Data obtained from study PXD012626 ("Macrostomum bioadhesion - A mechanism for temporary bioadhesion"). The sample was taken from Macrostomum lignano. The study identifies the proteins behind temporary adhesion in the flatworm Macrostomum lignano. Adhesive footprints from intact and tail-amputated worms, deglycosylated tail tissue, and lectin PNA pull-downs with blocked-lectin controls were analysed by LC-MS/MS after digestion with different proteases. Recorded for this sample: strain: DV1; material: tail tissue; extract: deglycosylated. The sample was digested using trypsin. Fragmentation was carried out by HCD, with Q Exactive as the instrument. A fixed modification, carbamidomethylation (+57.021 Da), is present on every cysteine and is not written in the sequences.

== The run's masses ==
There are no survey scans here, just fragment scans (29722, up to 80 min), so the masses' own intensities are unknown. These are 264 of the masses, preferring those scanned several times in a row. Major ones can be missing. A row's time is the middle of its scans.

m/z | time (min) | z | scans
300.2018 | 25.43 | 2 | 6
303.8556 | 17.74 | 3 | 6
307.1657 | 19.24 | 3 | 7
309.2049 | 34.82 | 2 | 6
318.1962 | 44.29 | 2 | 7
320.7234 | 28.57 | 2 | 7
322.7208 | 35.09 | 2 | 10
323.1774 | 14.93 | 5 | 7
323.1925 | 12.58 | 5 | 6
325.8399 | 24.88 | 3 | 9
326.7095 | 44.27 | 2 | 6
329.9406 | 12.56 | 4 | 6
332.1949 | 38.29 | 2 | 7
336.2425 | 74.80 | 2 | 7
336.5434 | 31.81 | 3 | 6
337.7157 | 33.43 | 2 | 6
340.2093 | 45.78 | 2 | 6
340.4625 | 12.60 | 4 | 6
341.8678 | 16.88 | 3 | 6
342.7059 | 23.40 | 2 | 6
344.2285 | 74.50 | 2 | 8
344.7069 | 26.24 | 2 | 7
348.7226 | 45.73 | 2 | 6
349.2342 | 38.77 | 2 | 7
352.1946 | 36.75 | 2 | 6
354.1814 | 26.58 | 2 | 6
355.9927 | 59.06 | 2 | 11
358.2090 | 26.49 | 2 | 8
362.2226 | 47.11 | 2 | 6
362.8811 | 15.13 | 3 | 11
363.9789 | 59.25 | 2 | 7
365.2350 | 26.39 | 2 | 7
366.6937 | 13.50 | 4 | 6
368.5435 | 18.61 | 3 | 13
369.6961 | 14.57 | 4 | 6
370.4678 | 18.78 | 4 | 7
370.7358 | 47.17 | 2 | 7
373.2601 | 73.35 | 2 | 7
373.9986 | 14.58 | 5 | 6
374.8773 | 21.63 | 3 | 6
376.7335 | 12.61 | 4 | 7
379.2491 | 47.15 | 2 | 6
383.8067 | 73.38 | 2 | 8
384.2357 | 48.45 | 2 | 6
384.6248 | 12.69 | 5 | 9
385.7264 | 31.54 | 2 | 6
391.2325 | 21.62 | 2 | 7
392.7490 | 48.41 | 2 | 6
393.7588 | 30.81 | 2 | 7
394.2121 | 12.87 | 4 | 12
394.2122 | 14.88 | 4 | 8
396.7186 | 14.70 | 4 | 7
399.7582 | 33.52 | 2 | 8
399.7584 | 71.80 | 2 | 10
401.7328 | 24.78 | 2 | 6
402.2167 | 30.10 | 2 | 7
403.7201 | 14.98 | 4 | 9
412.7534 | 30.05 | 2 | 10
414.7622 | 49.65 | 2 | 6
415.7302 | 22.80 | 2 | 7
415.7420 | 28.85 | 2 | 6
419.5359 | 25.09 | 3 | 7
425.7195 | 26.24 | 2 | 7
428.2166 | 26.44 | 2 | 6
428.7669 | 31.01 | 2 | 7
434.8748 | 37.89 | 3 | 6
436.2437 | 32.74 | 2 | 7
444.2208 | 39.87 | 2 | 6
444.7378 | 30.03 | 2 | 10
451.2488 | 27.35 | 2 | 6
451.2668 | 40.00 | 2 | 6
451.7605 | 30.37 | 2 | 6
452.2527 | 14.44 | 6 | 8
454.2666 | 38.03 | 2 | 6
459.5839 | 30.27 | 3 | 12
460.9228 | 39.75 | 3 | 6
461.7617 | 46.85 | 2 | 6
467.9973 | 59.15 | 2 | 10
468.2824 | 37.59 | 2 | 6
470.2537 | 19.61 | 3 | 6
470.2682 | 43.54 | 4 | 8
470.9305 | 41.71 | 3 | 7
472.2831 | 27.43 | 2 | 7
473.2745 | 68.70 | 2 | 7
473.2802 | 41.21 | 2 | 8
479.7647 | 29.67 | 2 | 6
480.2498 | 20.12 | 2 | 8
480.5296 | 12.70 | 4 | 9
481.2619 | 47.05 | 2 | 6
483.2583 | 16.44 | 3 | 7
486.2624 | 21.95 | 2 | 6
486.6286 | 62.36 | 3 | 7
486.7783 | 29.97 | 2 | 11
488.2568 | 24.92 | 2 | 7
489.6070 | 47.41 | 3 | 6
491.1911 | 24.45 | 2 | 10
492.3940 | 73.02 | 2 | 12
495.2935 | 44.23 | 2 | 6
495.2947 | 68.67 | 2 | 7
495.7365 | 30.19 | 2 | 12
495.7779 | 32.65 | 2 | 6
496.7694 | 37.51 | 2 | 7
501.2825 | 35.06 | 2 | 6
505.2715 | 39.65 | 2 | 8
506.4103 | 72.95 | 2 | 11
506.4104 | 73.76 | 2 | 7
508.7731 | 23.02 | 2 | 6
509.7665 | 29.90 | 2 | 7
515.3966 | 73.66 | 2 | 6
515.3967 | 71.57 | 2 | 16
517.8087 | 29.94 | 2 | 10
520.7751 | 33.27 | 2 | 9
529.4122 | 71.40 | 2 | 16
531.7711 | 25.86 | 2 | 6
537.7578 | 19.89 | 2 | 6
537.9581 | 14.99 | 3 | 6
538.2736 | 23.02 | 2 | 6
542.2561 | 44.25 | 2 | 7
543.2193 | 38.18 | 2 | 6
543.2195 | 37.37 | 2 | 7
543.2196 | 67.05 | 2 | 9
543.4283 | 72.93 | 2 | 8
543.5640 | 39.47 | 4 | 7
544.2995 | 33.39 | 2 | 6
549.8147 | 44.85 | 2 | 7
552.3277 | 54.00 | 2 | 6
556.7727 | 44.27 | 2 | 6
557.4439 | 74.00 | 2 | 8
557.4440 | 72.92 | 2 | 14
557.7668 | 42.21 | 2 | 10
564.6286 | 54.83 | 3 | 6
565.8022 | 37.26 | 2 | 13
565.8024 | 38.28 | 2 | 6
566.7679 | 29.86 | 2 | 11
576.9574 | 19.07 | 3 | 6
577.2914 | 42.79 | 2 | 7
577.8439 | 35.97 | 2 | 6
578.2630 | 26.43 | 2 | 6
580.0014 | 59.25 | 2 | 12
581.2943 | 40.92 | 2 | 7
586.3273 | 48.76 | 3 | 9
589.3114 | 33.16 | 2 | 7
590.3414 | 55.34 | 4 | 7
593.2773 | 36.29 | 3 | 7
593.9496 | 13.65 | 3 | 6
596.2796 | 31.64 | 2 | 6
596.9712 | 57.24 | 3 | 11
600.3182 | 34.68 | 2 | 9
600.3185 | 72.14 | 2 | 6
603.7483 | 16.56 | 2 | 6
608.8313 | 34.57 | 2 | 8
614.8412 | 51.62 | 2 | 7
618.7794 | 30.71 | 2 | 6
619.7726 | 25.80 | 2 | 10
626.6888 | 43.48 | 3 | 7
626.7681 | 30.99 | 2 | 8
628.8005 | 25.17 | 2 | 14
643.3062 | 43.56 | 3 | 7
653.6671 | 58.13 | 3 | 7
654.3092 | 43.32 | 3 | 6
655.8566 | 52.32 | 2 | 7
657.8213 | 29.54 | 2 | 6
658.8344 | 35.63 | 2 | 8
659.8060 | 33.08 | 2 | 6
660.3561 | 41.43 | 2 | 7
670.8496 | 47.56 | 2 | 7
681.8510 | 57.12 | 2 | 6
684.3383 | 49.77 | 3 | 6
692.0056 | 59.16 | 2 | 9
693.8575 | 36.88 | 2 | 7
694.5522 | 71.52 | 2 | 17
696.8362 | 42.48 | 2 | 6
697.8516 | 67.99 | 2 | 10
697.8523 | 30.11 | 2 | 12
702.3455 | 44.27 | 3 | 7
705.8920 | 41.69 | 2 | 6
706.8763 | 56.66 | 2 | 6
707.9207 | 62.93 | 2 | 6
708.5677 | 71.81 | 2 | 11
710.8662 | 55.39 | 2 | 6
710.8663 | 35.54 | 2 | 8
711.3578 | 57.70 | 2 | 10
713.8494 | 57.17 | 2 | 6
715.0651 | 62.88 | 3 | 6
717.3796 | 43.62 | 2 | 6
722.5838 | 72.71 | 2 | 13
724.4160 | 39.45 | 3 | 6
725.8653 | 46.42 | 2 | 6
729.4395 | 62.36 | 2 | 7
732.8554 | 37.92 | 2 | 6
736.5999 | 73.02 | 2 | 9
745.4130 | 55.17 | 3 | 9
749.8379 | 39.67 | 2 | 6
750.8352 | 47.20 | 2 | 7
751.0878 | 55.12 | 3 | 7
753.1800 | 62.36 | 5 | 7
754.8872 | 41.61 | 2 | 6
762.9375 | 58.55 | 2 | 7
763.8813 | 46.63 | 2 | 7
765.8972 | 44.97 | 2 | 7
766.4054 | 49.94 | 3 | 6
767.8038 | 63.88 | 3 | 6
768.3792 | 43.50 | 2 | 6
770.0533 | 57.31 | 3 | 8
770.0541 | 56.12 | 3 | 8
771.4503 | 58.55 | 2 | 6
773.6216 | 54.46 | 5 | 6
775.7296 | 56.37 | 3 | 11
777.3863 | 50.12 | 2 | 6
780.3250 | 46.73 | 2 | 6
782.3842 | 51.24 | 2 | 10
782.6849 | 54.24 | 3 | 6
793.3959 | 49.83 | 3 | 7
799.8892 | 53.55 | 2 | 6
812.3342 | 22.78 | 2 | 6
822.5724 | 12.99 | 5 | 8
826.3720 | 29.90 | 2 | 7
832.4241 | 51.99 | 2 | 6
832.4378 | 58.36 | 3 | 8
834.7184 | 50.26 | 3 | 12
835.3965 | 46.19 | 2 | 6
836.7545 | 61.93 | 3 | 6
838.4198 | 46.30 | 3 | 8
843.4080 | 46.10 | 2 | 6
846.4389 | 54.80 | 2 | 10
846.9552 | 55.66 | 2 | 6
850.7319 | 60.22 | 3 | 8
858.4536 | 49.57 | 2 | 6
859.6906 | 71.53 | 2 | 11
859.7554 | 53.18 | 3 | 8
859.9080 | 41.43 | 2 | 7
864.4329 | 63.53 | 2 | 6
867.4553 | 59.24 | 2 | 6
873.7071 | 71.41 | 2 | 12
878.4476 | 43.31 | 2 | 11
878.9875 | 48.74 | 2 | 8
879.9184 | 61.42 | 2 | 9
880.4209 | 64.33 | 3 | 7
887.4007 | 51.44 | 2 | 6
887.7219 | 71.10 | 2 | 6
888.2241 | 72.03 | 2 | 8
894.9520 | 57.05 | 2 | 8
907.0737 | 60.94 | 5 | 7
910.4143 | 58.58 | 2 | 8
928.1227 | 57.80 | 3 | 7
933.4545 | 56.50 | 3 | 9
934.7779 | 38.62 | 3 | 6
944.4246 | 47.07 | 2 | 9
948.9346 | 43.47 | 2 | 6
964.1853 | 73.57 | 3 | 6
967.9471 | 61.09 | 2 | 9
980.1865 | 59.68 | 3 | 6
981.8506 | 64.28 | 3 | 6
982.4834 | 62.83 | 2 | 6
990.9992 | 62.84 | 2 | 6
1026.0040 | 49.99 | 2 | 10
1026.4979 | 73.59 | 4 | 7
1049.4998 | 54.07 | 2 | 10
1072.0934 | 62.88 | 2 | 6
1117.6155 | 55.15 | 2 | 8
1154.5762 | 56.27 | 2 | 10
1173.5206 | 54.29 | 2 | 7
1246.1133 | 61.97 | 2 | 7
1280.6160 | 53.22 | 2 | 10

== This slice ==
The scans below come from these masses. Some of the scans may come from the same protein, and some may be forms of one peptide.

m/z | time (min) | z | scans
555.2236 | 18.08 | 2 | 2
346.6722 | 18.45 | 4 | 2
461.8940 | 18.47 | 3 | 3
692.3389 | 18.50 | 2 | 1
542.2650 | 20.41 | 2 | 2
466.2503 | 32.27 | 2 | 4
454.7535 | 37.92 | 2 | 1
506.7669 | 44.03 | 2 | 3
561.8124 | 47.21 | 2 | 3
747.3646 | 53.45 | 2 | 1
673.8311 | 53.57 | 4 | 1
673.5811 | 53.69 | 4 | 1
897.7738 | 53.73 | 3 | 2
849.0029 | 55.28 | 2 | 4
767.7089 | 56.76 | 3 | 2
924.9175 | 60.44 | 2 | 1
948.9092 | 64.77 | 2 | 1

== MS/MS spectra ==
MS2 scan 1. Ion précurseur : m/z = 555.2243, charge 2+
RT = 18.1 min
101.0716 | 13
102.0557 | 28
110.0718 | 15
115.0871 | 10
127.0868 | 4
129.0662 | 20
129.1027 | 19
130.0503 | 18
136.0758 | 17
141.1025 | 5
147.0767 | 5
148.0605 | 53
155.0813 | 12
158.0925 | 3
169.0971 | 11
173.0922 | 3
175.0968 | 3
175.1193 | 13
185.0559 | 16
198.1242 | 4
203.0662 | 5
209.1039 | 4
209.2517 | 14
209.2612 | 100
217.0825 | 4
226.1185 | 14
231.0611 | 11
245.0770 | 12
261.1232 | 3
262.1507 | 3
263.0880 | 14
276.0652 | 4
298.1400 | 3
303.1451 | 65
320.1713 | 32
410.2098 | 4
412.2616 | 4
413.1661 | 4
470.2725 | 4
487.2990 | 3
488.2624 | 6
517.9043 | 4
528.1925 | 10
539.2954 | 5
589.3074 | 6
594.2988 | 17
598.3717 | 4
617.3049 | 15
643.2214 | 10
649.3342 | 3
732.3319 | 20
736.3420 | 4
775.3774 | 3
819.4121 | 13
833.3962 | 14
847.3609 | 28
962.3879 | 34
Annotation: 148.0605 is y1 +E; 263.0880 is y2 +D; 320.1713 is b2 +YR; 488.2624 is b4 +PA; 617.3049 is b5 +E; 732.3319 is b6 +D; 847.3609 is b7 +D; 962.3879 is b8 +D; 130.0503 is y1-H2O; 245.0770 is y2-H2O; 303.1451 is b2-NH3; 589.3074 is a5; 141.1025 is internal-PA-CO; 169.0971 is internal-PA; 203.0662 is internal-DD-CO; 231.0611 is internal-DD; 298.1400 is internal-PAE; 413.1661 is internal-PAED; 528.1925 is internal-PAEDD; 643.2214 is internal-PAEDDD; 102.0557 is imm(E); 136.0758 is imm(Y)
Possible sequences: {"YRPAEDDDE": "confident"}
Source protein: Complex III subunit 9 (BOX15_Mlig007198g1, A0A267GQS8)

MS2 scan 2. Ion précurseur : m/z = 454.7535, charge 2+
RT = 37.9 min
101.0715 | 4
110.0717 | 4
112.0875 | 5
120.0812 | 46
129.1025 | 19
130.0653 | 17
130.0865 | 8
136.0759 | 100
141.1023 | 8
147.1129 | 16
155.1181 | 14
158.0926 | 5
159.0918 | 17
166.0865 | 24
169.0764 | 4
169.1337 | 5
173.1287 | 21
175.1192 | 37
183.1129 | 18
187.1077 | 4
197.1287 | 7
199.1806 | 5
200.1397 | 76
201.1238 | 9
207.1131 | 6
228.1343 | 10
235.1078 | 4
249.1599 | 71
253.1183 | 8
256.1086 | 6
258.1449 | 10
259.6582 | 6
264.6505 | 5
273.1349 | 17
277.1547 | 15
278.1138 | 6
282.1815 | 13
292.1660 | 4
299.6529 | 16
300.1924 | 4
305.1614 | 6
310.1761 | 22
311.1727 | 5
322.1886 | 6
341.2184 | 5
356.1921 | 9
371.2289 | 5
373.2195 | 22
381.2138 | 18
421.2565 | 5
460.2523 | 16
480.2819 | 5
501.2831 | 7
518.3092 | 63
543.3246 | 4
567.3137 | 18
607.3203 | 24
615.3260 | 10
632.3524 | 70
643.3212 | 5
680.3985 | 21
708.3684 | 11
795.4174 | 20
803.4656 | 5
Annotation: 175.1192 is y1 +R; 322.1886 is y2 +F; 421.2565 is y3 +V; 518.3092 is y4 +P; 259.6582 is y4²⁺; 632.3524 is y5 +N; 795.4174 is y6 +Y; 277.1547 is b2 +LY; 158.0926 is y1-NH3; 305.1614 is y2-NH3; 501.2831 is y4-NH3; 615.3260 is y5-NH3; 249.1599 is a2; 169.1337 is internal-PV-CO; 197.1287 is internal-PV; 278.1138 is internal-YN; 311.1727 is internal-NPV; 112.0875 is imm(R-NH3); 120.0812 is imm(F); 136.0759 is imm(Y)
Possible sequences: {"LYNPVFR": "confident"}
Source protein: Complex III subunit 9 (BOX15_Mlig007198g1, A0A267GQS8)

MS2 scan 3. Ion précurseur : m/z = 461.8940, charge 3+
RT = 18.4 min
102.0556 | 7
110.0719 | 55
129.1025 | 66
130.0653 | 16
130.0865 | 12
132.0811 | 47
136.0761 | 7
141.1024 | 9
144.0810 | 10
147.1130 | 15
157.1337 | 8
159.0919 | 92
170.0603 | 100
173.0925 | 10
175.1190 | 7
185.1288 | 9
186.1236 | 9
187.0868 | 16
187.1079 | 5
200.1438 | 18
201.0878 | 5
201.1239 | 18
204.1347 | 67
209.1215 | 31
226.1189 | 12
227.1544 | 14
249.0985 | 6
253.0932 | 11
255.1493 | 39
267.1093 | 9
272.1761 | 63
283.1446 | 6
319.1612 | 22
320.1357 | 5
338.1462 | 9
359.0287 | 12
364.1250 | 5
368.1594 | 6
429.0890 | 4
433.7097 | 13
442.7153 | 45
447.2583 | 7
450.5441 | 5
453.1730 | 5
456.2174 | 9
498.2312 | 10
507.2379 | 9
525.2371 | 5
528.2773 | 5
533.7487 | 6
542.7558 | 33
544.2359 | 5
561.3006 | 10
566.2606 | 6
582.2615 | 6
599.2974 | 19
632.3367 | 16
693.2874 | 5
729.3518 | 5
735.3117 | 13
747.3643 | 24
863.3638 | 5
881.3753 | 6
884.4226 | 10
Annotation: 147.1130 is y1 +K; 204.1347 is y2 +G; 319.1612 is y3 +D; 447.2583 is y4 +K; 561.3006 is y5 +N; 632.3367 is y6 +A; 747.3643 is y7 +D; 884.4226 is y8 +H; 442.7153 is y8²⁺; 507.2379 is y9²⁺ +E; 542.7558 is y10²⁺ +A; 599.2974 is y11²⁺ +I; 129.1025 is y1-H2O; 130.0865 is y1-NH3; 186.1236 is y2-H2O; 187.1079 is y2-NH3; 729.3518 is y7-H2O; 433.7097 is y8-H2O²⁺; 498.2312 is y9-H2O²⁺; 533.7487 is y10-H2O²⁺; 582.2615 is b10-NH3²⁺; 272.1761 is a2; 456.2174 is prec-NH3³⁺; 157.1337 is internal-IA-CO; 173.0925 is internal-AE-CO; 185.1288 is internal-IA; 201.0878 is internal-AE; 249.0985 is internal-EH-H2O; 253.0932 is internal-HD; 267.1093 is internal-EH; 320.1357 is internal-AEH-H2O; 338.1462 is internal-AEH; 453.1730 is internal-AEHD; 102.0556 is imm(E); 110.0719 is imm(H); 159.0919 is imm(W)
Possible sequences: {"WIAEHDANKDGK": "confident"}
Source protein: Calmodulin (A0A1I8J5Z2)

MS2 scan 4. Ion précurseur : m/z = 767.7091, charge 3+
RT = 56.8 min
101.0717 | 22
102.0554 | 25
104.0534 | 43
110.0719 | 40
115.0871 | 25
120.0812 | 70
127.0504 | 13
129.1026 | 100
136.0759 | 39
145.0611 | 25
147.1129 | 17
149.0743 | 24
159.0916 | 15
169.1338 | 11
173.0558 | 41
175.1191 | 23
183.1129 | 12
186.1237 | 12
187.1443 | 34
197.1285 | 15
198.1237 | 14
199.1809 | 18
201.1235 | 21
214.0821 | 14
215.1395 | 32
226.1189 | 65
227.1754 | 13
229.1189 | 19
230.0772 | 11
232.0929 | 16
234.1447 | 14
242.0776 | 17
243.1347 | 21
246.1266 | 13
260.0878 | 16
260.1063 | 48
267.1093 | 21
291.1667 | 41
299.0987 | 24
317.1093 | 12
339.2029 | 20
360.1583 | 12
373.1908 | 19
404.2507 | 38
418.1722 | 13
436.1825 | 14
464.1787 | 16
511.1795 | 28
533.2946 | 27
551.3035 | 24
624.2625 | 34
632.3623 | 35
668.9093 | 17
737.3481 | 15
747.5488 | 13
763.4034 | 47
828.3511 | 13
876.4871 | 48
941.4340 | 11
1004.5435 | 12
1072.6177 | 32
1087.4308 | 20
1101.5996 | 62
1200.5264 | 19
Annotation: 147.1129 is y1 +K; 234.1447 is y2 +S; 291.1667 is y3 +G; 404.2507 is y4 +I; 533.2946 is y5 +E; 632.3623 is y6 +V; 763.4034 is y7 +M; 876.4871 is y8 +L; 1004.5435 is y9 +Q; 1101.5996 is y10 +P; 551.3035 is y10²⁺; 173.0558 is b2 +DG; 260.0878 is b3 +S; 317.1093 is b4 +G; 464.1787 is b5 +F; 1087.4308 is b10; 1200.5264 is b11 +L; 129.1026 is y1-H2O; 242.0776 is b3-H2O; 299.0987 is b4-H2O; 145.0611 is a2; 232.0929 is a3; 436.1825 is a5; 198.1237 is internal-PQ-CO; 201.1235 is internal-ID-CO; 215.1395 is internal-EL-CO; 226.1189 is internal-PQ; 229.1189 is internal-ID; 243.1347 is internal-EL; 267.1093 is internal-EH; 339.2029 is internal-LPQ; 360.1583 is internal-MVE; 373.1908 is internal-QLM; 511.1795 is internal-DEHE; 101.0717 is imm(Q); 102.0554 is imm(E); 104.0534 is imm(M); 110.0719 is imm(H); 120.0812 is imm(F)
Possible sequences: {"DGSGFIDEHELPQLMVEIGSK": "confident"}
Source protein: Calmodulin (A0A1I8J5Z2)

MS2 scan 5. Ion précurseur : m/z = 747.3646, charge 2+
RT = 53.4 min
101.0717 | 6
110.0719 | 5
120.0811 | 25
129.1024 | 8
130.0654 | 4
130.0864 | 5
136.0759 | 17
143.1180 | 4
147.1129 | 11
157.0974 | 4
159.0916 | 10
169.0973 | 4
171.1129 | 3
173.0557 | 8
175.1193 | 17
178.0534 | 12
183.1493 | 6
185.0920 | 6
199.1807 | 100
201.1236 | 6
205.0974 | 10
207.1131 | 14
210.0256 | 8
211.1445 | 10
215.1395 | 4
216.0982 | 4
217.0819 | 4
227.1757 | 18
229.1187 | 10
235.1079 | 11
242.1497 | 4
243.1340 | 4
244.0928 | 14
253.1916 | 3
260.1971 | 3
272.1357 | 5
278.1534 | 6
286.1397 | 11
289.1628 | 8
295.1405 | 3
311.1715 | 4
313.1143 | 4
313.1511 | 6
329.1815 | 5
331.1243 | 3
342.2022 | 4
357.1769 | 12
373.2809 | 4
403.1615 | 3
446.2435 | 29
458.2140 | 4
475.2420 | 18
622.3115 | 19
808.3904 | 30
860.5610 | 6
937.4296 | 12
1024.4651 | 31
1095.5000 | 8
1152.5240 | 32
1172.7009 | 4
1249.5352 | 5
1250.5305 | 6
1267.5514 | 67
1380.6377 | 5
Annotation: 175.1193 is y1 +R; 289.1628 is y2 +N; 475.2420 is y3 +W; 622.3115 is y4 +F; 808.3904 is y5 +W; 937.4296 is y6 +E; 1024.4651 is y7 +S; 1095.5000 is y8 +A; 1152.5240 is y9 +G; 1267.5514 is y10 +D; 1380.6377 is y11 +I; 227.1757 is b2 +II; 342.2022 is b3 +D; 272.1357 is y2-NH3; 458.2140 is y3-NH3; 1249.5352 is y10-H2O; 1250.5305 is y10-NH3; 199.1807 is a2; 173.0557 is internal-DG; 201.1236 is internal-ID-CO; 216.0982 is internal-GAS; 217.0819 is internal-SE; 229.1187 is internal-ID; 244.0928 is internal-DGA; 286.1397 is internal-IDG; 331.1243 is internal-DGAS; 357.1769 is internal-IDGA; 403.1615 is internal-SEW; 120.0811 is imm(F); 159.0916 is imm(W)
Possible sequences: {"IIDGASEWFWNR": "confident"}
Source protein: Complex III subunit 9 (BOX15_Mlig007198g1, A0A267GQS8)

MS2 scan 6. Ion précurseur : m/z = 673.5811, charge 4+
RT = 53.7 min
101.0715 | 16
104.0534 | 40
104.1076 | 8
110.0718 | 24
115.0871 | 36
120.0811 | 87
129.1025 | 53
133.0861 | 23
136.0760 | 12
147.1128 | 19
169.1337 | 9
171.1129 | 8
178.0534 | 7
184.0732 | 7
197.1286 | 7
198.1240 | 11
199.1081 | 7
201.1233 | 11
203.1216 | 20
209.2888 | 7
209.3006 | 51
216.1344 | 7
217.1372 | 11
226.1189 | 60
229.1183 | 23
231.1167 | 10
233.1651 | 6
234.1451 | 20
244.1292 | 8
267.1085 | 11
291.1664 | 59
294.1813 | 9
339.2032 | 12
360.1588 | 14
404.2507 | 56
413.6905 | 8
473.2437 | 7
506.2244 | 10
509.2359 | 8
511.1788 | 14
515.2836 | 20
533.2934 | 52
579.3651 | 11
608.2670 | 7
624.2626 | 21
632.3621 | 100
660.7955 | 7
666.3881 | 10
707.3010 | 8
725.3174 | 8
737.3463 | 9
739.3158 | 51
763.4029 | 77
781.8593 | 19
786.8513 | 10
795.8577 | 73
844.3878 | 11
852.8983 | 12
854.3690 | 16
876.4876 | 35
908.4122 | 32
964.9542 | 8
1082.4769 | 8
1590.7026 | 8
Relative to scan 4, the neutral mass is about 390.19 Da heavier. Shared peaks include that scan's y1, y2, y3, y4, y5, y6, y7 and y8. Shifted by that mass: scan 4's b4 to 707.3010 (b7 here), b5 to 854.3690 (b8 here), b11 to 1590.7026 (b14 here).
Annotation: 147.1128 is y1 +K; 234.1451 is y2 +S; 291.1664 is y3 +G; 404.2507 is y4 +I; 533.2934 is y5 +E; 632.3621 is y6 +V; 763.4029 is y7 +M; 876.4876 is y8 +L; 506.2244 is b4; 707.3010 is b7 +GSG; 854.3690 is b8 +F; 1082.4769 is b10 +ID; 739.3158 is b13²⁺ +EHE; 1590.7026 is b14 +L; 795.8577 is b14²⁺; 844.3878 is b15²⁺ +P; 908.4122 is b16²⁺ +Q; 964.9542 is b17²⁺ +L; 129.1025 is y1-H2O; 216.1344 is y2-H2O; 515.2836 is y5-H2O; 786.8513 is b14-H2O²⁺; 171.1129 is internal-IG; 198.1240 is internal-PQ-CO; 201.1233 is internal-ID-CO; 203.1216 is internal-MV-CO; 226.1189 is internal-PQ; 229.1183 is internal-ID; 231.1167 is internal-MV; 244.1292 is internal-DK; 267.1085 is internal-EH; 339.2032 is internal-LPQ; 360.1588 is internal-MVE; 473.2437 is internal-LMVE; 509.2359 is internal-EHEL; 511.1788 is internal-DEHE; 101.0715 is imm(Q); 104.0534 is imm(M); 110.0718 is imm(H); 120.0811 is imm(F)
Possible sequences: {"FDKDGSGFIDEHELPQLMVEIGSK": "confident"}
Source protein: Calmodulin (A0A1I8J5Z2)

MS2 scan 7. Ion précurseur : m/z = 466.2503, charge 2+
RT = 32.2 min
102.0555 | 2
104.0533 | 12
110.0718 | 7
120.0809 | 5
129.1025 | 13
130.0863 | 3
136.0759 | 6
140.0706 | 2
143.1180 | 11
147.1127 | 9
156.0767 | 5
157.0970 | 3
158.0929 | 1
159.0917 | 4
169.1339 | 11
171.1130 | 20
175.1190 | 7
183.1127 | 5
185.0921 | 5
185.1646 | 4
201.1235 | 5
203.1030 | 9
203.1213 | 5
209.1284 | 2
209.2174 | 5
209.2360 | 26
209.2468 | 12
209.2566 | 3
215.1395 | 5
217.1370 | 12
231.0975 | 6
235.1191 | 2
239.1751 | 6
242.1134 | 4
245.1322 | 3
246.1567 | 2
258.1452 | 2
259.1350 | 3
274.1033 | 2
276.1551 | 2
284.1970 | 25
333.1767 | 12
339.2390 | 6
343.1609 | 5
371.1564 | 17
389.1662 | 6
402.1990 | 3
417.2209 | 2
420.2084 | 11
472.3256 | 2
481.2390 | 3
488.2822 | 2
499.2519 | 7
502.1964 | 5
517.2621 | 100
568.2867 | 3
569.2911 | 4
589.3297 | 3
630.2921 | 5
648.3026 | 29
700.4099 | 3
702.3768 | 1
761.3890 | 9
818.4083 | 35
Annotation: 147.1127 is y1 +K; 276.1551 is y2 +E; 333.1767 is y3 +G; 420.2084 is y4 +S; 517.2621 is y5 +P; 259.1350 is y5²⁺; 648.3026 is y6 +M; 761.3890 is y7 +L; 818.4083 is y8 +G; 171.1130 is b2 +LG; 284.1970 is b3 +L; 129.1025 is y1-H2O; 130.0863 is y1-NH3; 258.1452 is y2-H2O; 402.1990 is y4-H2O; 499.2519 is y5-H2O; 630.2921 is y6-H2O; 143.1180 is a2; 157.0970 is internal-PS-CO; 185.0921 is internal-PS; 217.1370 is internal-LM-CO; 242.1134 is internal-PSG; 245.1322 is internal-LM; 274.1033 is internal-SGE; 371.1564 is internal-PSGE; 102.0555 is imm(E); 104.0533 is imm(M)
Possible sequences: {"LGLMPSGEK": "confident"}
Source protein: Calmodulin (A0A1I8J5Z2)

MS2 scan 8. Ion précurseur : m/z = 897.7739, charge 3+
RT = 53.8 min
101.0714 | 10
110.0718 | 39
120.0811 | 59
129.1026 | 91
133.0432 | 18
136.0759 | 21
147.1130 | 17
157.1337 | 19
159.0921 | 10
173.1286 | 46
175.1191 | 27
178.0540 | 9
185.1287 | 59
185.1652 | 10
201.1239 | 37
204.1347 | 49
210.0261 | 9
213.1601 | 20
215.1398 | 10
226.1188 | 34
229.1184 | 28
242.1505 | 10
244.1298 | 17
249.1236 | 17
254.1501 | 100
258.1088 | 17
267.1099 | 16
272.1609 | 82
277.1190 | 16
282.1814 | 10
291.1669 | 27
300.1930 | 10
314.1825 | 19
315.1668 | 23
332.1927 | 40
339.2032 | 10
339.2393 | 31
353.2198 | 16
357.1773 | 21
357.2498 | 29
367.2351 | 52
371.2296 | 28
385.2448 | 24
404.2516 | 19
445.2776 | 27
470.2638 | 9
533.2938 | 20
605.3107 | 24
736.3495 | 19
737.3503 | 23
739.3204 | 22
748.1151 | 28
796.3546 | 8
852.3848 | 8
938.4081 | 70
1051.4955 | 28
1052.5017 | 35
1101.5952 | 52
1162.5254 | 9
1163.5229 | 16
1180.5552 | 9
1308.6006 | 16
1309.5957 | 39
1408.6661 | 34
The same neutral mass as scan 6, at another charge and at about the same time. Recurring here: that scan's b13²⁺, y1, y3, y4 and y5.
Annotation: 147.1130 is y1 +K; 291.1669 is y3 +GS; 404.2516 is y4 +I; 533.2938 is y5 +E; 1101.5952 is y10; 739.3204 is b13²⁺; 129.1026 is y1-H2O; 101.0714 is imm(Q); 110.0718 is imm(H); 120.0811 is imm(F)
Possible sequences: {"FDKDGSGFIDEHELPQLMVEIGSK": "probable"}
Source protein: Calmodulin (A0A1I8J5Z2)

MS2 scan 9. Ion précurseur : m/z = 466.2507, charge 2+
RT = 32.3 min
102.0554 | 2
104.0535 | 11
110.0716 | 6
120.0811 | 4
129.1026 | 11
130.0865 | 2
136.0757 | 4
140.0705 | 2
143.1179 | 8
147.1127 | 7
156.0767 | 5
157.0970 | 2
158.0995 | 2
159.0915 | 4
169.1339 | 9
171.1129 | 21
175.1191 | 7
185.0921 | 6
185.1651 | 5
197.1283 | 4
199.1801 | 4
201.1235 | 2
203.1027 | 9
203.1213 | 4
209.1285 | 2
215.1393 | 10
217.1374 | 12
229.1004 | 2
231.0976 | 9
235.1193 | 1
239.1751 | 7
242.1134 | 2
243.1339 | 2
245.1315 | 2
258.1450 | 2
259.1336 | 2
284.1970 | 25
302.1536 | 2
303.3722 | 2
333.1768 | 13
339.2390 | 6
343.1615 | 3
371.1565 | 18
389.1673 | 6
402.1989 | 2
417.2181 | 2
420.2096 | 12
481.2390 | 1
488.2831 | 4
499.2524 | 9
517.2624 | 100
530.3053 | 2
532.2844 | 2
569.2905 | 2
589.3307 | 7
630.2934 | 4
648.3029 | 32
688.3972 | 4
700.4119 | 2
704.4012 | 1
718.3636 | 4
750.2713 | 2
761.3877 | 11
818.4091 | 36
Same precursor as scan 7 and at about the same time. Recurring here: scan 7's y1, y3, y4, y5, y5²⁺, y6, y7 and y8.
Annotation: 147.1127 is y1 +K; 333.1768 is y3 +GE; 420.2096 is y4 +S; 517.2624 is y5 +P; 259.1336 is y5²⁺; 648.3029 is y6 +M; 761.3877 is y7 +L; 818.4091 is y8 +G; 171.1129 is b2 +LG; 284.1970 is b3 +L; 129.1026 is y1-H2O; 130.0865 is y1-NH3; 258.1450 is y2-H2O; 402.1989 is y4-H2O; 499.2524 is y5-H2O; 630.2934 is y6-H2O; 143.1179 is a2; 157.0970 is internal-PS-CO; 185.0921 is internal-PS; 217.1374 is internal-LM-CO; 229.1004 is internal-MP; 242.1134 is internal-PSG; 245.1315 is internal-LM; 302.1536 is internal-GLM; 371.1565 is internal-PSGE; 102.0554 is imm(E); 104.0535 is imm(M)
Possible sequences: {"LGLMPSGEK": "confident"}
Source protein: Calmodulin (A0A1I8J5Z2)

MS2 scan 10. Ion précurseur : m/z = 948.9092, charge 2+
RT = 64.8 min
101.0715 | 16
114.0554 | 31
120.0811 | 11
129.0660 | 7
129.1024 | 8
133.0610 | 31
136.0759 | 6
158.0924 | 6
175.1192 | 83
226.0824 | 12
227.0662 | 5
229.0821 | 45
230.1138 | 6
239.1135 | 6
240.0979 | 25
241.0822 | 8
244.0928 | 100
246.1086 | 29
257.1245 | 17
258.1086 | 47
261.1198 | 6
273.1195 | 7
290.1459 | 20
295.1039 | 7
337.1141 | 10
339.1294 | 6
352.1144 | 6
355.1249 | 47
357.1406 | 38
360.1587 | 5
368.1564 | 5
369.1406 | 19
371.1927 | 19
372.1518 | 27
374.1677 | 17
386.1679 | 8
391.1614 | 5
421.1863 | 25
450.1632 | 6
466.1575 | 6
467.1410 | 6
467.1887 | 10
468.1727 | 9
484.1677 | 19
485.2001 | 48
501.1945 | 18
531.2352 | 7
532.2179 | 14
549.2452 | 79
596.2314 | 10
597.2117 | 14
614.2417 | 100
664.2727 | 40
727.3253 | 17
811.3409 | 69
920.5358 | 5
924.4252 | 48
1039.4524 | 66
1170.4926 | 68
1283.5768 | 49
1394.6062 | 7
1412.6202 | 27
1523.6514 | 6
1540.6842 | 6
Annotation: 175.1192 is y1 +R; 290.1459 is y2 +D; 421.1863 is y3 +M; 549.2452 is y4 +Q; 664.2727 is y5 +D; 811.3409 is y6 +F; 924.4252 is y7 +I; 1039.4524 is y8 +D; 1170.4926 is y9 +M; 1283.5768 is y10 +L; 1412.6202 is y11 +E; 1540.6842 is y12 +Q; 114.0554 is b1 +[Acetyl]-A; 229.0821 is b2 +D; 357.1406 is b3 +Q; 485.2001 is b4 +Q; 614.2417 is b5 +E; 727.3253 is b6 +L; 158.0924 is y1-NH3; 273.1195 is y2-NH3; 531.2352 is y4-H2O; 532.2179 is y4-NH3; 1394.6062 is y11-H2O; 1523.6514 is y12-NH3; 339.1294 is b3-H2O; 467.1887 is b4-H2O; 468.1727 is b4-NH3; 596.2314 is b5-H2O; 597.2117 is b5-NH3; 230.1138 is internal-QE-CO; 240.0979 is internal-QE-H2O; 244.0928 is internal-DQ; 257.1245 is internal-QQ; 258.1086 is internal-QE; 360.1587 is internal-LMD; 368.1564 is internal-QQE-H2O; 371.1927 is internal-QEL; 372.1518 is internal-DQQ; 386.1679 is internal-QQE; 391.1614 is internal-FDQ; 501.1945 is internal-DQQE; 101.0715 is imm(Q); 120.0811 is imm(F)
Possible sequences: {"[Acetyl]-ADQQELMDIFDQMDR": "confident"}
Source protein: Calmodulin (A0A1I8J5Z2)

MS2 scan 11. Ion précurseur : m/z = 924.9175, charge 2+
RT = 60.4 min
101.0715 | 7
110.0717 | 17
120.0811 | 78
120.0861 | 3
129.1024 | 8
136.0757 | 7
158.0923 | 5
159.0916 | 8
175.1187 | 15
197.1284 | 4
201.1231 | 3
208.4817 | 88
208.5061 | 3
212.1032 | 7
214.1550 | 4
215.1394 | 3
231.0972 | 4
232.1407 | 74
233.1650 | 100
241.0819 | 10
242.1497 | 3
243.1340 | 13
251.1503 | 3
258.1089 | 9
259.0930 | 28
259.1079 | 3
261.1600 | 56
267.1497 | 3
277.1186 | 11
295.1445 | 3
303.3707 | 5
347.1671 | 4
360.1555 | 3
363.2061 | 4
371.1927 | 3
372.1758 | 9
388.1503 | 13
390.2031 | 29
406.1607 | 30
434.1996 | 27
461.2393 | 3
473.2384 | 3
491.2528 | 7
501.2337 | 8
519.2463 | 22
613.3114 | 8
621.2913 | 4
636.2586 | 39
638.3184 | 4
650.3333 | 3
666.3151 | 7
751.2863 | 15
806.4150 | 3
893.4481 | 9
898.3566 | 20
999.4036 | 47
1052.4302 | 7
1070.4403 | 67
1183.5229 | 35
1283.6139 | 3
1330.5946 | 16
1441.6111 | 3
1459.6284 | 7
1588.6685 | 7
Annotation: 175.1187 is y1 +R; 232.1407 is y2 +G; 347.1671 is y3 +D; 434.1996 is y4 +S; 636.2586 is y6 +SD; 751.2863 is y7 +D; 898.3566 is y8 +F; 999.4036 is y9 +T; 1070.4403 is y10 +A; 1183.5229 is y11 +L; 1330.5946 is y12 +F; 1459.6284 is y13 +E; 1588.6685 is y14 +E; 261.1600 is b2 +FI; 390.2031 is b3 +E; 519.2463 is b4 +E; 666.3151 is b5 +F; 158.0923 is y1-NH3; 1052.4302 is y10-H2O; 501.2337 is b4-H2O; 233.1650 is a2; 491.2528 is a4; 638.3184 is a5; 215.1394 is internal-IE-CO; 231.0972 is internal-EE-CO; 241.0819 is internal-EE-H2O; 243.1340 is internal-IE; 259.0930 is internal-EE; 259.1079 is internal-EF-H2O; 277.1186 is internal-EF; 372.1758 is internal-IEE; 388.1503 is internal-EEF-H2O; 406.1607 is internal-EEF; 461.2393 is internal-EFLA; 120.0811 is imm(F)
Possible sequences: {"FIEEFLATFDSDSDGR": "confident"}
Source protein: Calmodulin (A0A1I8J5Z2)

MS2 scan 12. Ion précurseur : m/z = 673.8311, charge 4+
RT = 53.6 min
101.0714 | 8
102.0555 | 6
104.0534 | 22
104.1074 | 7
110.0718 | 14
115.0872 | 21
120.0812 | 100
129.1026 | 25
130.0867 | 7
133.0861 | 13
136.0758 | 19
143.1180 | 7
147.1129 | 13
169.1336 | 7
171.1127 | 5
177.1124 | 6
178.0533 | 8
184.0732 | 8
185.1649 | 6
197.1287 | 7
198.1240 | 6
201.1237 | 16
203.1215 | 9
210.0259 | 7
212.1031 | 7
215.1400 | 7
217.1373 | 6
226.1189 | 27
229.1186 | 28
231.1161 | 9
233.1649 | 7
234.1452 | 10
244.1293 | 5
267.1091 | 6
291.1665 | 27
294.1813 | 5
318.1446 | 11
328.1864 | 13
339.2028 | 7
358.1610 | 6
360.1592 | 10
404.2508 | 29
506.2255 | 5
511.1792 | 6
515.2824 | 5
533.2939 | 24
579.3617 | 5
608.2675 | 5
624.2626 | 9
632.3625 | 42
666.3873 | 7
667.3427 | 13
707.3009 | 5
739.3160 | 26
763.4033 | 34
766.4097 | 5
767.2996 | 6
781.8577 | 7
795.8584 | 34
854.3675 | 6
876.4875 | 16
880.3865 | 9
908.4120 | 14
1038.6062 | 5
Annotation: 147.1129 is y1 +K; 234.1452 is y2 +S; 291.1665 is y3 +G; 404.2508 is y4 +I; 533.2939 is y5 +E; 632.3625 is y6 +V; 763.4033 is y7 +M; 876.4875 is y8 +L; 506.2255 is b4; 707.3009 is b7 +GSG; 854.3675 is b8 +F; 739.3160 is b13²⁺; 795.8584 is b14²⁺ +L; 908.4120 is b16²⁺ +PQ; 129.1026 is y1-H2O; 130.0867 is y1-NH3; 515.2824 is y5-H2O; 143.1180 is internal-IG-CO; 171.1127 is internal-IG; 198.1240 is internal-PQ-CO; 201.1237 is internal-ID-CO; 203.1215 is internal-MV-CO; 226.1189 is internal-PQ; 229.1186 is internal-ID; 231.1161 is internal-MV; 244.1293 is internal-DK; 267.1091 is internal-EH; 339.2028 is internal-LPQ; 358.1610 is internal-IDE; 360.1592 is internal-MVE; 511.1792 is internal-DEHE; 101.0714 is imm(Q); 102.0555 is imm(E); 104.0534 is imm(M); 110.0718 is imm(H); 120.0812 is imm(F)
Possible sequences: {"FDKDGSGFIDEHELPQLMVEIGSK isolated at M+1": "confident"}
Source protein: Calmodulin (A0A1I8J5Z2)

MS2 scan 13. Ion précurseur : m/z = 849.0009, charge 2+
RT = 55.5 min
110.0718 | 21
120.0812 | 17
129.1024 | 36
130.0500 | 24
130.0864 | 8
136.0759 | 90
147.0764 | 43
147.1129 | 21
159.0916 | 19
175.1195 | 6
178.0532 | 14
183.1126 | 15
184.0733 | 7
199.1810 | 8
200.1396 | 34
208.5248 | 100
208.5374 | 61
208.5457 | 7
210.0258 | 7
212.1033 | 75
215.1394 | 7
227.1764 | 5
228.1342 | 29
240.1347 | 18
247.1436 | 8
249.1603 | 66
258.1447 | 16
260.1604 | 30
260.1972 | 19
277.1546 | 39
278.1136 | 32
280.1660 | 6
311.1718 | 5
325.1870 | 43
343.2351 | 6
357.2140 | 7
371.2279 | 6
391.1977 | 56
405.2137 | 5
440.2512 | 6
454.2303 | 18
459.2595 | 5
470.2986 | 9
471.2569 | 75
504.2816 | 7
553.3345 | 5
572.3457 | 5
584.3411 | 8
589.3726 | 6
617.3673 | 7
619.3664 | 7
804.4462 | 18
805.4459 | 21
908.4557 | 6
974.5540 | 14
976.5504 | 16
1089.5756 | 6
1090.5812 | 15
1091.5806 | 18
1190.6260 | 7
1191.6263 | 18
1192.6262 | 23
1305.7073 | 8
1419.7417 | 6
Annotation: nothing assigned
Possible sequences: not identified

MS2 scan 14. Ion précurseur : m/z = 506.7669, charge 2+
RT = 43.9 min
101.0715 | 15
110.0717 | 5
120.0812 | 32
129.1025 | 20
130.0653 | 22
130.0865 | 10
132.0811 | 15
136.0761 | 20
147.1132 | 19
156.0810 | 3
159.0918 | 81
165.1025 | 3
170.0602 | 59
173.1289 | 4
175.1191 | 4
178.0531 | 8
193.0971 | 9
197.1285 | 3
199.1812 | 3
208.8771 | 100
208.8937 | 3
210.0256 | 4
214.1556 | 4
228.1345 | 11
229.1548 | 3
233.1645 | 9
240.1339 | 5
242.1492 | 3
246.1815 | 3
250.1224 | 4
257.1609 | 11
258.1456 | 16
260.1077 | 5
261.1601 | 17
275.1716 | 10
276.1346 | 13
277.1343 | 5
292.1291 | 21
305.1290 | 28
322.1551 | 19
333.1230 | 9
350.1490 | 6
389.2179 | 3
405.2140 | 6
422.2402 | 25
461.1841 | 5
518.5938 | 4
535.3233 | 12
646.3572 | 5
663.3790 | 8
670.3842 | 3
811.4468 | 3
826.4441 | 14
Annotation: 147.1132 is y1 +K; 275.1716 is y2 +Q; 422.2402 is y3 +F; 535.3233 is y4 +I; 663.3790 is y5 +Q; 826.4441 is y6 +Y; 350.1490 is b2 +WY; 129.1025 is y1-H2O; 130.0865 is y1-NH3; 257.1609 is y2-H2O; 258.1456 is y2-NH3; 405.2140 is y3-NH3; 646.3572 is y5-NH3; 461.1841 is b3-NH3; 322.1551 is a2; 389.2179 is internal-QIF; 101.0715 is imm(Q); 120.0812 is imm(F); 136.0761 is imm(Y); 159.0918 is imm(W)
Possible sequences: {"WYQIFQK": "confident"}
Source protein: Calmodulin (A0A1I8J5Z2)

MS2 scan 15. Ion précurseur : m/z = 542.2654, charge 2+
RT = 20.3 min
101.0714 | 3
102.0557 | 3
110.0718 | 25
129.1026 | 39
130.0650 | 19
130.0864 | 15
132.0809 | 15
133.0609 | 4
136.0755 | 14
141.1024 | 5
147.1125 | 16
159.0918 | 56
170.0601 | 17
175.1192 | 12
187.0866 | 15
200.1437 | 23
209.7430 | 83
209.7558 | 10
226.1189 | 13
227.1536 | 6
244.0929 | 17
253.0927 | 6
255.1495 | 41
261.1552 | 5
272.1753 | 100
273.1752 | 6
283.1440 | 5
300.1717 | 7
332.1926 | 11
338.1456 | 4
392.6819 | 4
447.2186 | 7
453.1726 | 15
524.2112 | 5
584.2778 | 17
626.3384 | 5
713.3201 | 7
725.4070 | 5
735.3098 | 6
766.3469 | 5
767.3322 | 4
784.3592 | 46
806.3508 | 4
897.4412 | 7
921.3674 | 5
Relative to scan 3, this peptide measures about 300.14 Da lighter. Recurring here: that scan's y1. Shifted by that mass, divided by the ion's charge: scan 3's y5 to 261.1552 (y2 here), y6 to 332.1926 (y3 here), y7 to 447.2186 (y4 here), y8 to 584.2778 (y5 here), y10²⁺ to 392.6819 (y7²⁺ here).
Annotation: 147.1125 is y1 +K; 261.1552 is y2 +N; 332.1926 is y3 +A; 447.2186 is y4 +D; 584.2778 is y5 +H; 713.3201 is y6 +E; 784.3592 is y7 +A; 392.6819 is y7²⁺; 897.4412 is y8 +I; 300.1717 is b2 +WI; 129.1026 is y1-H2O; 130.0864 is y1-NH3; 766.3469 is y7-H2O; 767.3322 is y7-NH3; 272.1753 is a2; 253.0927 is internal-HD; 338.1456 is internal-AEH; 453.1726 is internal-AEHD; 102.0557 is imm(E); 110.0718 is imm(H); 159.0918 is imm(W)
Possible sequences: {"WIAEHDANK": "confident"}
Source protein: Calmodulin (A0A1I8J5Z2)

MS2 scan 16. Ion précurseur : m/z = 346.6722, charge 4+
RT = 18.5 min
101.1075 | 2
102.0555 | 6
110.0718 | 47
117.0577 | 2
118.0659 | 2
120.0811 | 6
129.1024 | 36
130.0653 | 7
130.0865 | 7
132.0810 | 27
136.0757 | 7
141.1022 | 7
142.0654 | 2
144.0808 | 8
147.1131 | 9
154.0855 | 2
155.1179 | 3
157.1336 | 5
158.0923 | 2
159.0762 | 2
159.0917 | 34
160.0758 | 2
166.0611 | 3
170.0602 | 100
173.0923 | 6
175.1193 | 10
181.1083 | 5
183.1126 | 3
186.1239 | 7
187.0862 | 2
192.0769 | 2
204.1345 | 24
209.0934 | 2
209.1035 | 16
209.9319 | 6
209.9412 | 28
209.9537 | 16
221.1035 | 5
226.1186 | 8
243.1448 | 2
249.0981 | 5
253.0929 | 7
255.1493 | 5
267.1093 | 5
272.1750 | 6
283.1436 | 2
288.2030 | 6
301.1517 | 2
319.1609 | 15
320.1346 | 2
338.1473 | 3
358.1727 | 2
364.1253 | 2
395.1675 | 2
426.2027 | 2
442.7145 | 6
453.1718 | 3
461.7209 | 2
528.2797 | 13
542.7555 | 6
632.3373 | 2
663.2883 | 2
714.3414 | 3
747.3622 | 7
Same neutral mass as scan 3, at another charge and at about the same time. Shared peaks include scan 3's y1, y2, y3, y6, y7, y8²⁺ and y10²⁺.
Annotation: 147.1131 is y1 +K; 204.1345 is y2 +G; 319.1609 is y3 +D; 632.3373 is y6 +ANK; 747.3622 is y7 +D; 442.7145 is y8²⁺ +H; 542.7555 is y10²⁺ +AE; 129.1024 is y1-H2O; 130.0865 is y1-NH3; 186.1239 is y2-H2O; 301.1517 is y3-H2O; 272.1750 is a2; 320.1346 is internal-AEH-H2O; 338.1473 is internal-AEH; 358.1727 is internal-NKD; 453.1718 is internal-AEHD; 101.1075 is imm(K); 102.0555 is imm(E); 110.0718 is imm(H); 159.0917 is imm(W)
Possible sequences: {"WIAEHDANKDGK": "confident"}
Source protein: Calmodulin (A0A1I8J5Z2)

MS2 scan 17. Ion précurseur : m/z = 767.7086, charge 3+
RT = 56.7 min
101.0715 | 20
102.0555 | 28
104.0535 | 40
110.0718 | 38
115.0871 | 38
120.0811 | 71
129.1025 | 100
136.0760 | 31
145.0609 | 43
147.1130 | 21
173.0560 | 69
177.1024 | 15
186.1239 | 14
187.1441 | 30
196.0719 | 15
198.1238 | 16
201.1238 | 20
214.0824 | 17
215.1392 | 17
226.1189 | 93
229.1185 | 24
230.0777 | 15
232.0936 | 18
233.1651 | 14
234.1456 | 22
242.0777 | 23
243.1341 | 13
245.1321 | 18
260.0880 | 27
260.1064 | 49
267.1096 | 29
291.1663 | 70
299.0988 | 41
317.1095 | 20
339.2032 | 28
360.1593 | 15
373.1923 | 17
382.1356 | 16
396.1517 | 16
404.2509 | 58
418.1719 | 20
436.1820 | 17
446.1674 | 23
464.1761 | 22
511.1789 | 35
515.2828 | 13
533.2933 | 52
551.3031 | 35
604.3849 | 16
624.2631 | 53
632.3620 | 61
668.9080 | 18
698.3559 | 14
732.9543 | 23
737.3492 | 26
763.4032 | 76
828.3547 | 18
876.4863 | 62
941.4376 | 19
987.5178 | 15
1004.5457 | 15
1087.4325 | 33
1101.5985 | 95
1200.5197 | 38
The same precursor as scan 4 and at about the same time. Recurring here: that scan's y4, y5, y6, y7, y8, y9, y10 and y10²⁺.
Annotation: 147.1130 is y1 +K; 234.1456 is y2 +S; 291.1663 is y3 +G; 404.2509 is y4 +I; 533.2933 is y5 +E; 632.3620 is y6 +V; 763.4032 is y7 +M; 876.4863 is y8 +L; 1004.5457 is y9 +Q; 1101.5985 is y10 +P; 551.3031 is y10²⁺; 173.0560 is b2 +DG; 260.0880 is b3 +S; 317.1095 is b4 +G; 464.1761 is b5 +F; 1087.4325 is b10; 1200.5197 is b11 +L; 129.1025 is y1-H2O; 515.2828 is y5-H2O; 987.5178 is y9-NH3; 242.0777 is b3-H2O; 299.0988 is b4-H2O; 446.1674 is b5-H2O; 145.0609 is a2; 232.0936 is a3; 436.1820 is a5; 198.1238 is internal-PQ-CO; 201.1238 is internal-ID-CO; 215.1392 is internal-EL-CO; 226.1189 is internal-PQ; 229.1185 is internal-ID; 243.1341 is internal-EL; 245.1321 is internal-LM; 267.1096 is internal-EH; 339.2032 is internal-LPQ; 360.1593 is internal-MVE; 373.1923 is internal-QLM; 382.1356 is internal-DEH; 396.1517 is internal-EHE; 511.1789 is internal-DEHE; 698.3559 is internal-PQLMVE; 101.0715 is imm(Q); 102.0555 is imm(E); 104.0535 is imm(M); 110.0718 is imm(H); 120.0811 is imm(F)
Possible sequences: {"DGSGFIDEHELPQLMVEIGSK": "confident"}
Source protein: Calmodulin (A0A1I8J5Z2)

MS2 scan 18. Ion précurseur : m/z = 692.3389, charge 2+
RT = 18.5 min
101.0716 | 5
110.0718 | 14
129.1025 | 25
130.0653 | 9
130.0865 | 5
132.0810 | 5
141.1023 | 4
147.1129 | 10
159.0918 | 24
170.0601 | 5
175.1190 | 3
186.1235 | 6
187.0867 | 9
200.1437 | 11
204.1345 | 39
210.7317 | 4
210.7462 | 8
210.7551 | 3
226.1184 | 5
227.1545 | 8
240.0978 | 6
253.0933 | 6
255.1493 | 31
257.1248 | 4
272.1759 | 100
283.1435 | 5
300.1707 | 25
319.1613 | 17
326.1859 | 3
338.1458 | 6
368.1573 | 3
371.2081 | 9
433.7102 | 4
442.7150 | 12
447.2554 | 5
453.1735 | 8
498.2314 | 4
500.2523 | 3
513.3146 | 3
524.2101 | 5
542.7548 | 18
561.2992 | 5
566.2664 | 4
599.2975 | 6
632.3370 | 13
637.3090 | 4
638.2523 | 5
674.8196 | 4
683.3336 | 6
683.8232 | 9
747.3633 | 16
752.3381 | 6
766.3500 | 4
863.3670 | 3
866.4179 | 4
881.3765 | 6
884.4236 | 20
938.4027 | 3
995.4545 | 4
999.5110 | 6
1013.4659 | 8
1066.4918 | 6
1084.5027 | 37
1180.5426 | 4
The same neutral mass as scan 3, at another charge and at about the same time. The peaks in common include scan 3's y4, y5, y6, y7, y8, y8²⁺, y10²⁺ and y11²⁺.
Annotation: 147.1129 is y1 +K; 204.1345 is y2 +G; 319.1613 is y3 +D; 447.2554 is y4 +K; 561.2992 is y5 +N; 632.3370 is y6 +A; 747.3633 is y7 +D; 884.4236 is y8 +H; 442.7150 is y8²⁺; 1013.4659 is y9 +E; 1084.5027 is y10 +A; 542.7548 is y10²⁺; 599.2975 is y11²⁺ +I; 300.1707 is b2 +WI; 371.2081 is b3 +A; 500.2523 is b4 +E; 637.3090 is b5 +H; 752.3381 is b6 +D; 1180.5426 is b10; 129.1025 is y1-H2O; 130.0865 is y1-NH3; 186.1235 is y2-H2O; 866.4179 is y8-H2O; 433.7102 is y8-H2O²⁺; 995.4545 is y9-H2O; 498.2314 is y9-H2O²⁺; 1066.4918 is y10-H2O; 272.1759 is a2; 683.3336 is prec-H2O²⁺; 683.8232 is prec-NH3²⁺; 253.0933 is internal-HD; 338.1458 is internal-AEH; 453.1735 is internal-AEHD; 110.0718 is imm(H); 159.0918 is imm(W)
Possible sequences: {"WIAEHDANKDGK": "confident"}
Source protein: Calmodulin (A0A1I8J5Z2)

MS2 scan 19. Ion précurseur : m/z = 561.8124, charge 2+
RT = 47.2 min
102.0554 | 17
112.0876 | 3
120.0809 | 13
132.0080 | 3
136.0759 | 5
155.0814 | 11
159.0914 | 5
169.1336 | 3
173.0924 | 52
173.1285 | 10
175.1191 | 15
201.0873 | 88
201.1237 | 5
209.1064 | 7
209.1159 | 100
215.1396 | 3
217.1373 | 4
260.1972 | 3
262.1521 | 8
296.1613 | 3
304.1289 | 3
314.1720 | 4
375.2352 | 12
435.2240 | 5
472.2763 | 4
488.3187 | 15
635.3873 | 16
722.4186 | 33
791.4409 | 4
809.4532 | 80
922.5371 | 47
Annotation: 175.1191 is y1 +R; 262.1521 is y2 +S; 375.2352 is y3 +L; 488.3187 is y4 +L; 635.3873 is y5 +F; 722.4186 is y6 +S; 809.4532 is y7 +S; 922.5371 is y8 +I; 201.0873 is b2 +AE; 314.1720 is b3 +I; 791.4409 is y7-H2O; 296.1613 is b3-H2O; 173.0924 is a2; 173.1285 is internal-IS-CO; 201.1237 is internal-IS; 435.2240 is internal-ISSF; 102.0554 is imm(E); 112.0876 is imm(R-NH3); 120.0809 is imm(F)
Possible sequences: {"AEISSFLLSR": "confident"}
Source protein: Calmodulin (A0A1I8J5Z2)

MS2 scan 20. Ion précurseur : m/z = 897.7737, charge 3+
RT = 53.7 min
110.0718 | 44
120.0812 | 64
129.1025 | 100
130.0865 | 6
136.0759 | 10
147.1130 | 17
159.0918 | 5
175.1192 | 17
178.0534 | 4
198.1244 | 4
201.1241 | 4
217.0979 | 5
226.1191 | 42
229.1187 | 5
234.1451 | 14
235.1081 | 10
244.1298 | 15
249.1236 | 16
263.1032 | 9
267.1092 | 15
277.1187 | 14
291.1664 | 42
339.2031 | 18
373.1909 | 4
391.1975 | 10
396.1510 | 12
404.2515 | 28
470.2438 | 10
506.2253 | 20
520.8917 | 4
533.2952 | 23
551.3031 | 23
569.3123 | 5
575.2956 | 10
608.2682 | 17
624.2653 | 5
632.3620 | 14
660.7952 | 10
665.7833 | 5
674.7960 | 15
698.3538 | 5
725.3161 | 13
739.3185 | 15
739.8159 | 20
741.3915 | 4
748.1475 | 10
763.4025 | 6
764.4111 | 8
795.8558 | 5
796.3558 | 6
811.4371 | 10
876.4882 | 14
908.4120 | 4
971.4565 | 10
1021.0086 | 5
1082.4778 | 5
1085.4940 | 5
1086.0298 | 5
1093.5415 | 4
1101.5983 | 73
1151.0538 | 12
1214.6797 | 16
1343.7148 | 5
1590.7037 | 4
The same precursor as scan 8 and at about the same time. Recurring here: scan 8's b13²⁺, y1, y3, y4, y5 and y10.
Annotation: 147.1130 is y1 +K; 234.1451 is y2 +S; 291.1664 is y3 +G; 404.2515 is y4 +I; 533.2952 is y5 +E; 632.3620 is y6 +V; 763.4025 is y7 +M; 876.4882 is y8 +L; 1101.5983 is y10 +PQ; 551.3031 is y10²⁺; 1214.6797 is y11 +L; 1343.7148 is y12 +E; 1093.5415 is y20²⁺; 1151.0538 is y21²⁺ +D; 263.1032 is b2 +FD; 391.1975 is b3 +K; 506.2253 is b4 +D; 1082.4778 is b10; 674.7960 is b12²⁺ +EH; 739.3185 is b13²⁺ +E; 1590.7037 is b14 +L; 795.8558 is b14²⁺; 908.4120 is b16²⁺ +PQ; 129.1025 is y1-H2O; 130.0865 is y1-NH3; 373.1909 is b3-H2O; 665.7833 is b12-H2O²⁺; 235.1081 is a2; 198.1244 is internal-PQ-CO; 201.1241 is internal-ID-CO; 226.1191 is internal-PQ; 229.1187 is internal-ID; 244.1298 is internal-DK; 267.1092 is internal-EH; 339.2031 is internal-LPQ; 396.1510 is internal-EHE; 470.2438 is internal-PQLM; 569.3123 is internal-PQLMV; 698.3538 is internal-PQLMVE; 110.0718 is imm(H); 120.0812 is imm(F); 739.8159 is b13²⁺ isotope; 796.3558 is b14²⁺ isotope
Possible sequences: {"FDKDGSGFIDEHELPQLMVEIGSK": "confident"}
Source protein: Calmodulin (A0A1I8J5Z2)

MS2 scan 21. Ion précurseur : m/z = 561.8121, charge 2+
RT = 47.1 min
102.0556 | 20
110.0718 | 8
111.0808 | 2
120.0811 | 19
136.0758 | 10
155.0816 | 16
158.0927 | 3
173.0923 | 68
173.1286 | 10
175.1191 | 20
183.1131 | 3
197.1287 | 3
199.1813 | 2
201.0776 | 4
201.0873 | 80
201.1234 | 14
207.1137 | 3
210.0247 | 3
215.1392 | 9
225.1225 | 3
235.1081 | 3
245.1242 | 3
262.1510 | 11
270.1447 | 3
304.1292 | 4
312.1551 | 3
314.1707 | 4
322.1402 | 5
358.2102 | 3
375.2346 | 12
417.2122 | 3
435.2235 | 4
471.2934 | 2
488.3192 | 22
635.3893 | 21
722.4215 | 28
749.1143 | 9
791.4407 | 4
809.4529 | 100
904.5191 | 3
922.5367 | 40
The same precursor as scan 19 and at about the same time. Shared peaks include scan 19's y1, y2, y3, y4, y5, y6, y7 and y8.
Annotation: 175.1191 is y1 +R; 262.1510 is y2 +S; 375.2346 is y3 +L; 488.3192 is y4 +L; 635.3893 is y5 +F; 722.4215 is y6 +S; 809.4529 is y7 +S; 922.5367 is y8 +I; 201.0873 is b2 +AE; 314.1707 is b3 +I; 158.0927 is y1-NH3; 245.1242 is y2-NH3; 358.2102 is y3-NH3; 471.2934 is y4-NH3; 791.4407 is y7-H2O; 904.5191 is y8-H2O; 173.0923 is a2; 173.1286 is internal-IS-CO; 183.1131 is internal-IS-H2O; 201.1234 is internal-IS; 207.1137 is internal-SF-CO; 235.1081 is internal-SF; 304.1292 is internal-SSF-H2O; 322.1402 is internal-SSF; 435.2235 is internal-ISSF; 102.0556 is imm(E); 120.0811 is imm(F)
Possible sequences: {"AEISSFLLSR": "confident"}
Source protein: Calmodulin (A0A1I8J5Z2)

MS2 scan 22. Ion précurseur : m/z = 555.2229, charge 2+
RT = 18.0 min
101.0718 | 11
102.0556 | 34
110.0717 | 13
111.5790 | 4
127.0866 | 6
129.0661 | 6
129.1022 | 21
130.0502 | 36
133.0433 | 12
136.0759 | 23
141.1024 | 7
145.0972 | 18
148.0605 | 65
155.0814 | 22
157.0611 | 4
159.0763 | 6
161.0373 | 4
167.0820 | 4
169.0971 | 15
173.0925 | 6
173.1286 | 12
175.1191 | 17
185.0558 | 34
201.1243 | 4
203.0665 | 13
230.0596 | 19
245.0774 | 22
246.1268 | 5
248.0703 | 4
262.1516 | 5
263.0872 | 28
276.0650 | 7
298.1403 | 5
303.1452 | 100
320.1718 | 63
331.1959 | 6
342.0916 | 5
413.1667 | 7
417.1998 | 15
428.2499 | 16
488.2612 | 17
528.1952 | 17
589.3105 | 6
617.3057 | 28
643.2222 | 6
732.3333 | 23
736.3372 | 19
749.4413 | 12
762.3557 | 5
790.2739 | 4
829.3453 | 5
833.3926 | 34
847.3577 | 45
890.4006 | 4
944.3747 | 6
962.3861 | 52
The same precursor as scan 1 and at about the same time. Shared peaks include that scan's b2, b4, b5, b6, b7, b8, y1 and y2.
Annotation: 148.0605 is y1 +E; 263.0872 is y2 +D; 790.2739 is y7; 320.1718 is b2 +YR; 488.2612 is b4 +PA; 617.3057 is b5 +E; 732.3333 is b6 +D; 847.3577 is b7 +D; 962.3861 is b8 +D; 130.0502 is y1-H2O; 245.0774 is y2-H2O; 303.1452 is b2-NH3; 829.3453 is b7-H2O; 944.3747 is b8-H2O; 589.3105 is a5; 141.1024 is internal-PA-CO; 169.0971 is internal-PA; 298.1403 is internal-PAE; 413.1667 is internal-PAED; 528.1952 is internal-PAEDD; 643.2222 is internal-PAEDDD; 102.0556 is imm(E); 136.0759 is imm(Y)
Possible sequences: {"YRPAEDDDE": "confident"}
Source protein: Complex III subunit 9 (BOX15_Mlig007198g1, A0A267GQS8)

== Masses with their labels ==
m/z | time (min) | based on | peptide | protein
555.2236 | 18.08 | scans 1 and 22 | YRPAEDDDE | Complex III subunit 9 (A0A267GQS8)
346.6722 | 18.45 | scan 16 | WIAEHDANKDGK | Calmodulin (A0A1I8J5Z2)
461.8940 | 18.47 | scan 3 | WIAEHDANKDGK | Calmodulin (A0A1I8J5Z2)
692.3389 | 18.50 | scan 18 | WIAEHDANKDGK | Calmodulin (A0A1I8J5Z2)
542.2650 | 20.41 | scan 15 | WIAEHDANK | Calmodulin (A0A1I8J5Z2)
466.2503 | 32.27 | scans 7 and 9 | LGLMPSGEK | Calmodulin (A0A1I8J5Z2)
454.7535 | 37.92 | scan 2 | LYNPVFR | Complex III subunit 9 (A0A267GQS8)
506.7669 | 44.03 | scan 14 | WYQIFQK | Calmodulin (A0A1I8J5Z2)
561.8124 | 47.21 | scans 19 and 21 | AEISSFLLSR | Calmodulin (A0A1I8J5Z2)
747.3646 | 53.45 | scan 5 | IIDGASEWFWNR | Complex III subunit 9 (A0A267GQS8)
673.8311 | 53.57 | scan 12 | FDKDGSGFIDEHELPQLMVEIGSK isolated at M+1 | Calmodulin (A0A1I8J5Z2)
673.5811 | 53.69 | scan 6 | FDKDGSGFIDEHELPQLMVEIGSK | Calmodulin (A0A1I8J5Z2)
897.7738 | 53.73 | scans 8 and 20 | FDKDGSGFIDEHELPQLMVEIGSK | Calmodulin (A0A1I8J5Z2)
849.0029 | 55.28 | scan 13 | unknown | -
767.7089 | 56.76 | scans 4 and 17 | DGSGFIDEHELPQLMVEIGSK | Calmodulin (A0A1I8J5Z2)
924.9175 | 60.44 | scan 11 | FIEEFLATFDSDSDGR | Calmodulin (A0A1I8J5Z2)
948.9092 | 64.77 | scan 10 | [Acetyl]-ADQQELMDIFDQMDR | Calmodulin (A0A1I8J5Z2)

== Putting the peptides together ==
- Scans 1, 2, 5 and 22: 3 peptides of Complex III subunit 9 (BOX15_Mlig007198g1, A0A267GQS8). These scans cover residues 11-17, 36-47 and 61-69 of its 69 residues.
- Scans 3, 4, 6, 7, 8, 9, 10, 11, 12, 14, 15, 16, 17, 18, 19, 20 and 21: 9 peptides of Calmodulin (A0A1I8J5Z2). These scans cover residues 2-16, 25-34, 40-55, 65-73, 78-108 and 119-130 of its 144 residues.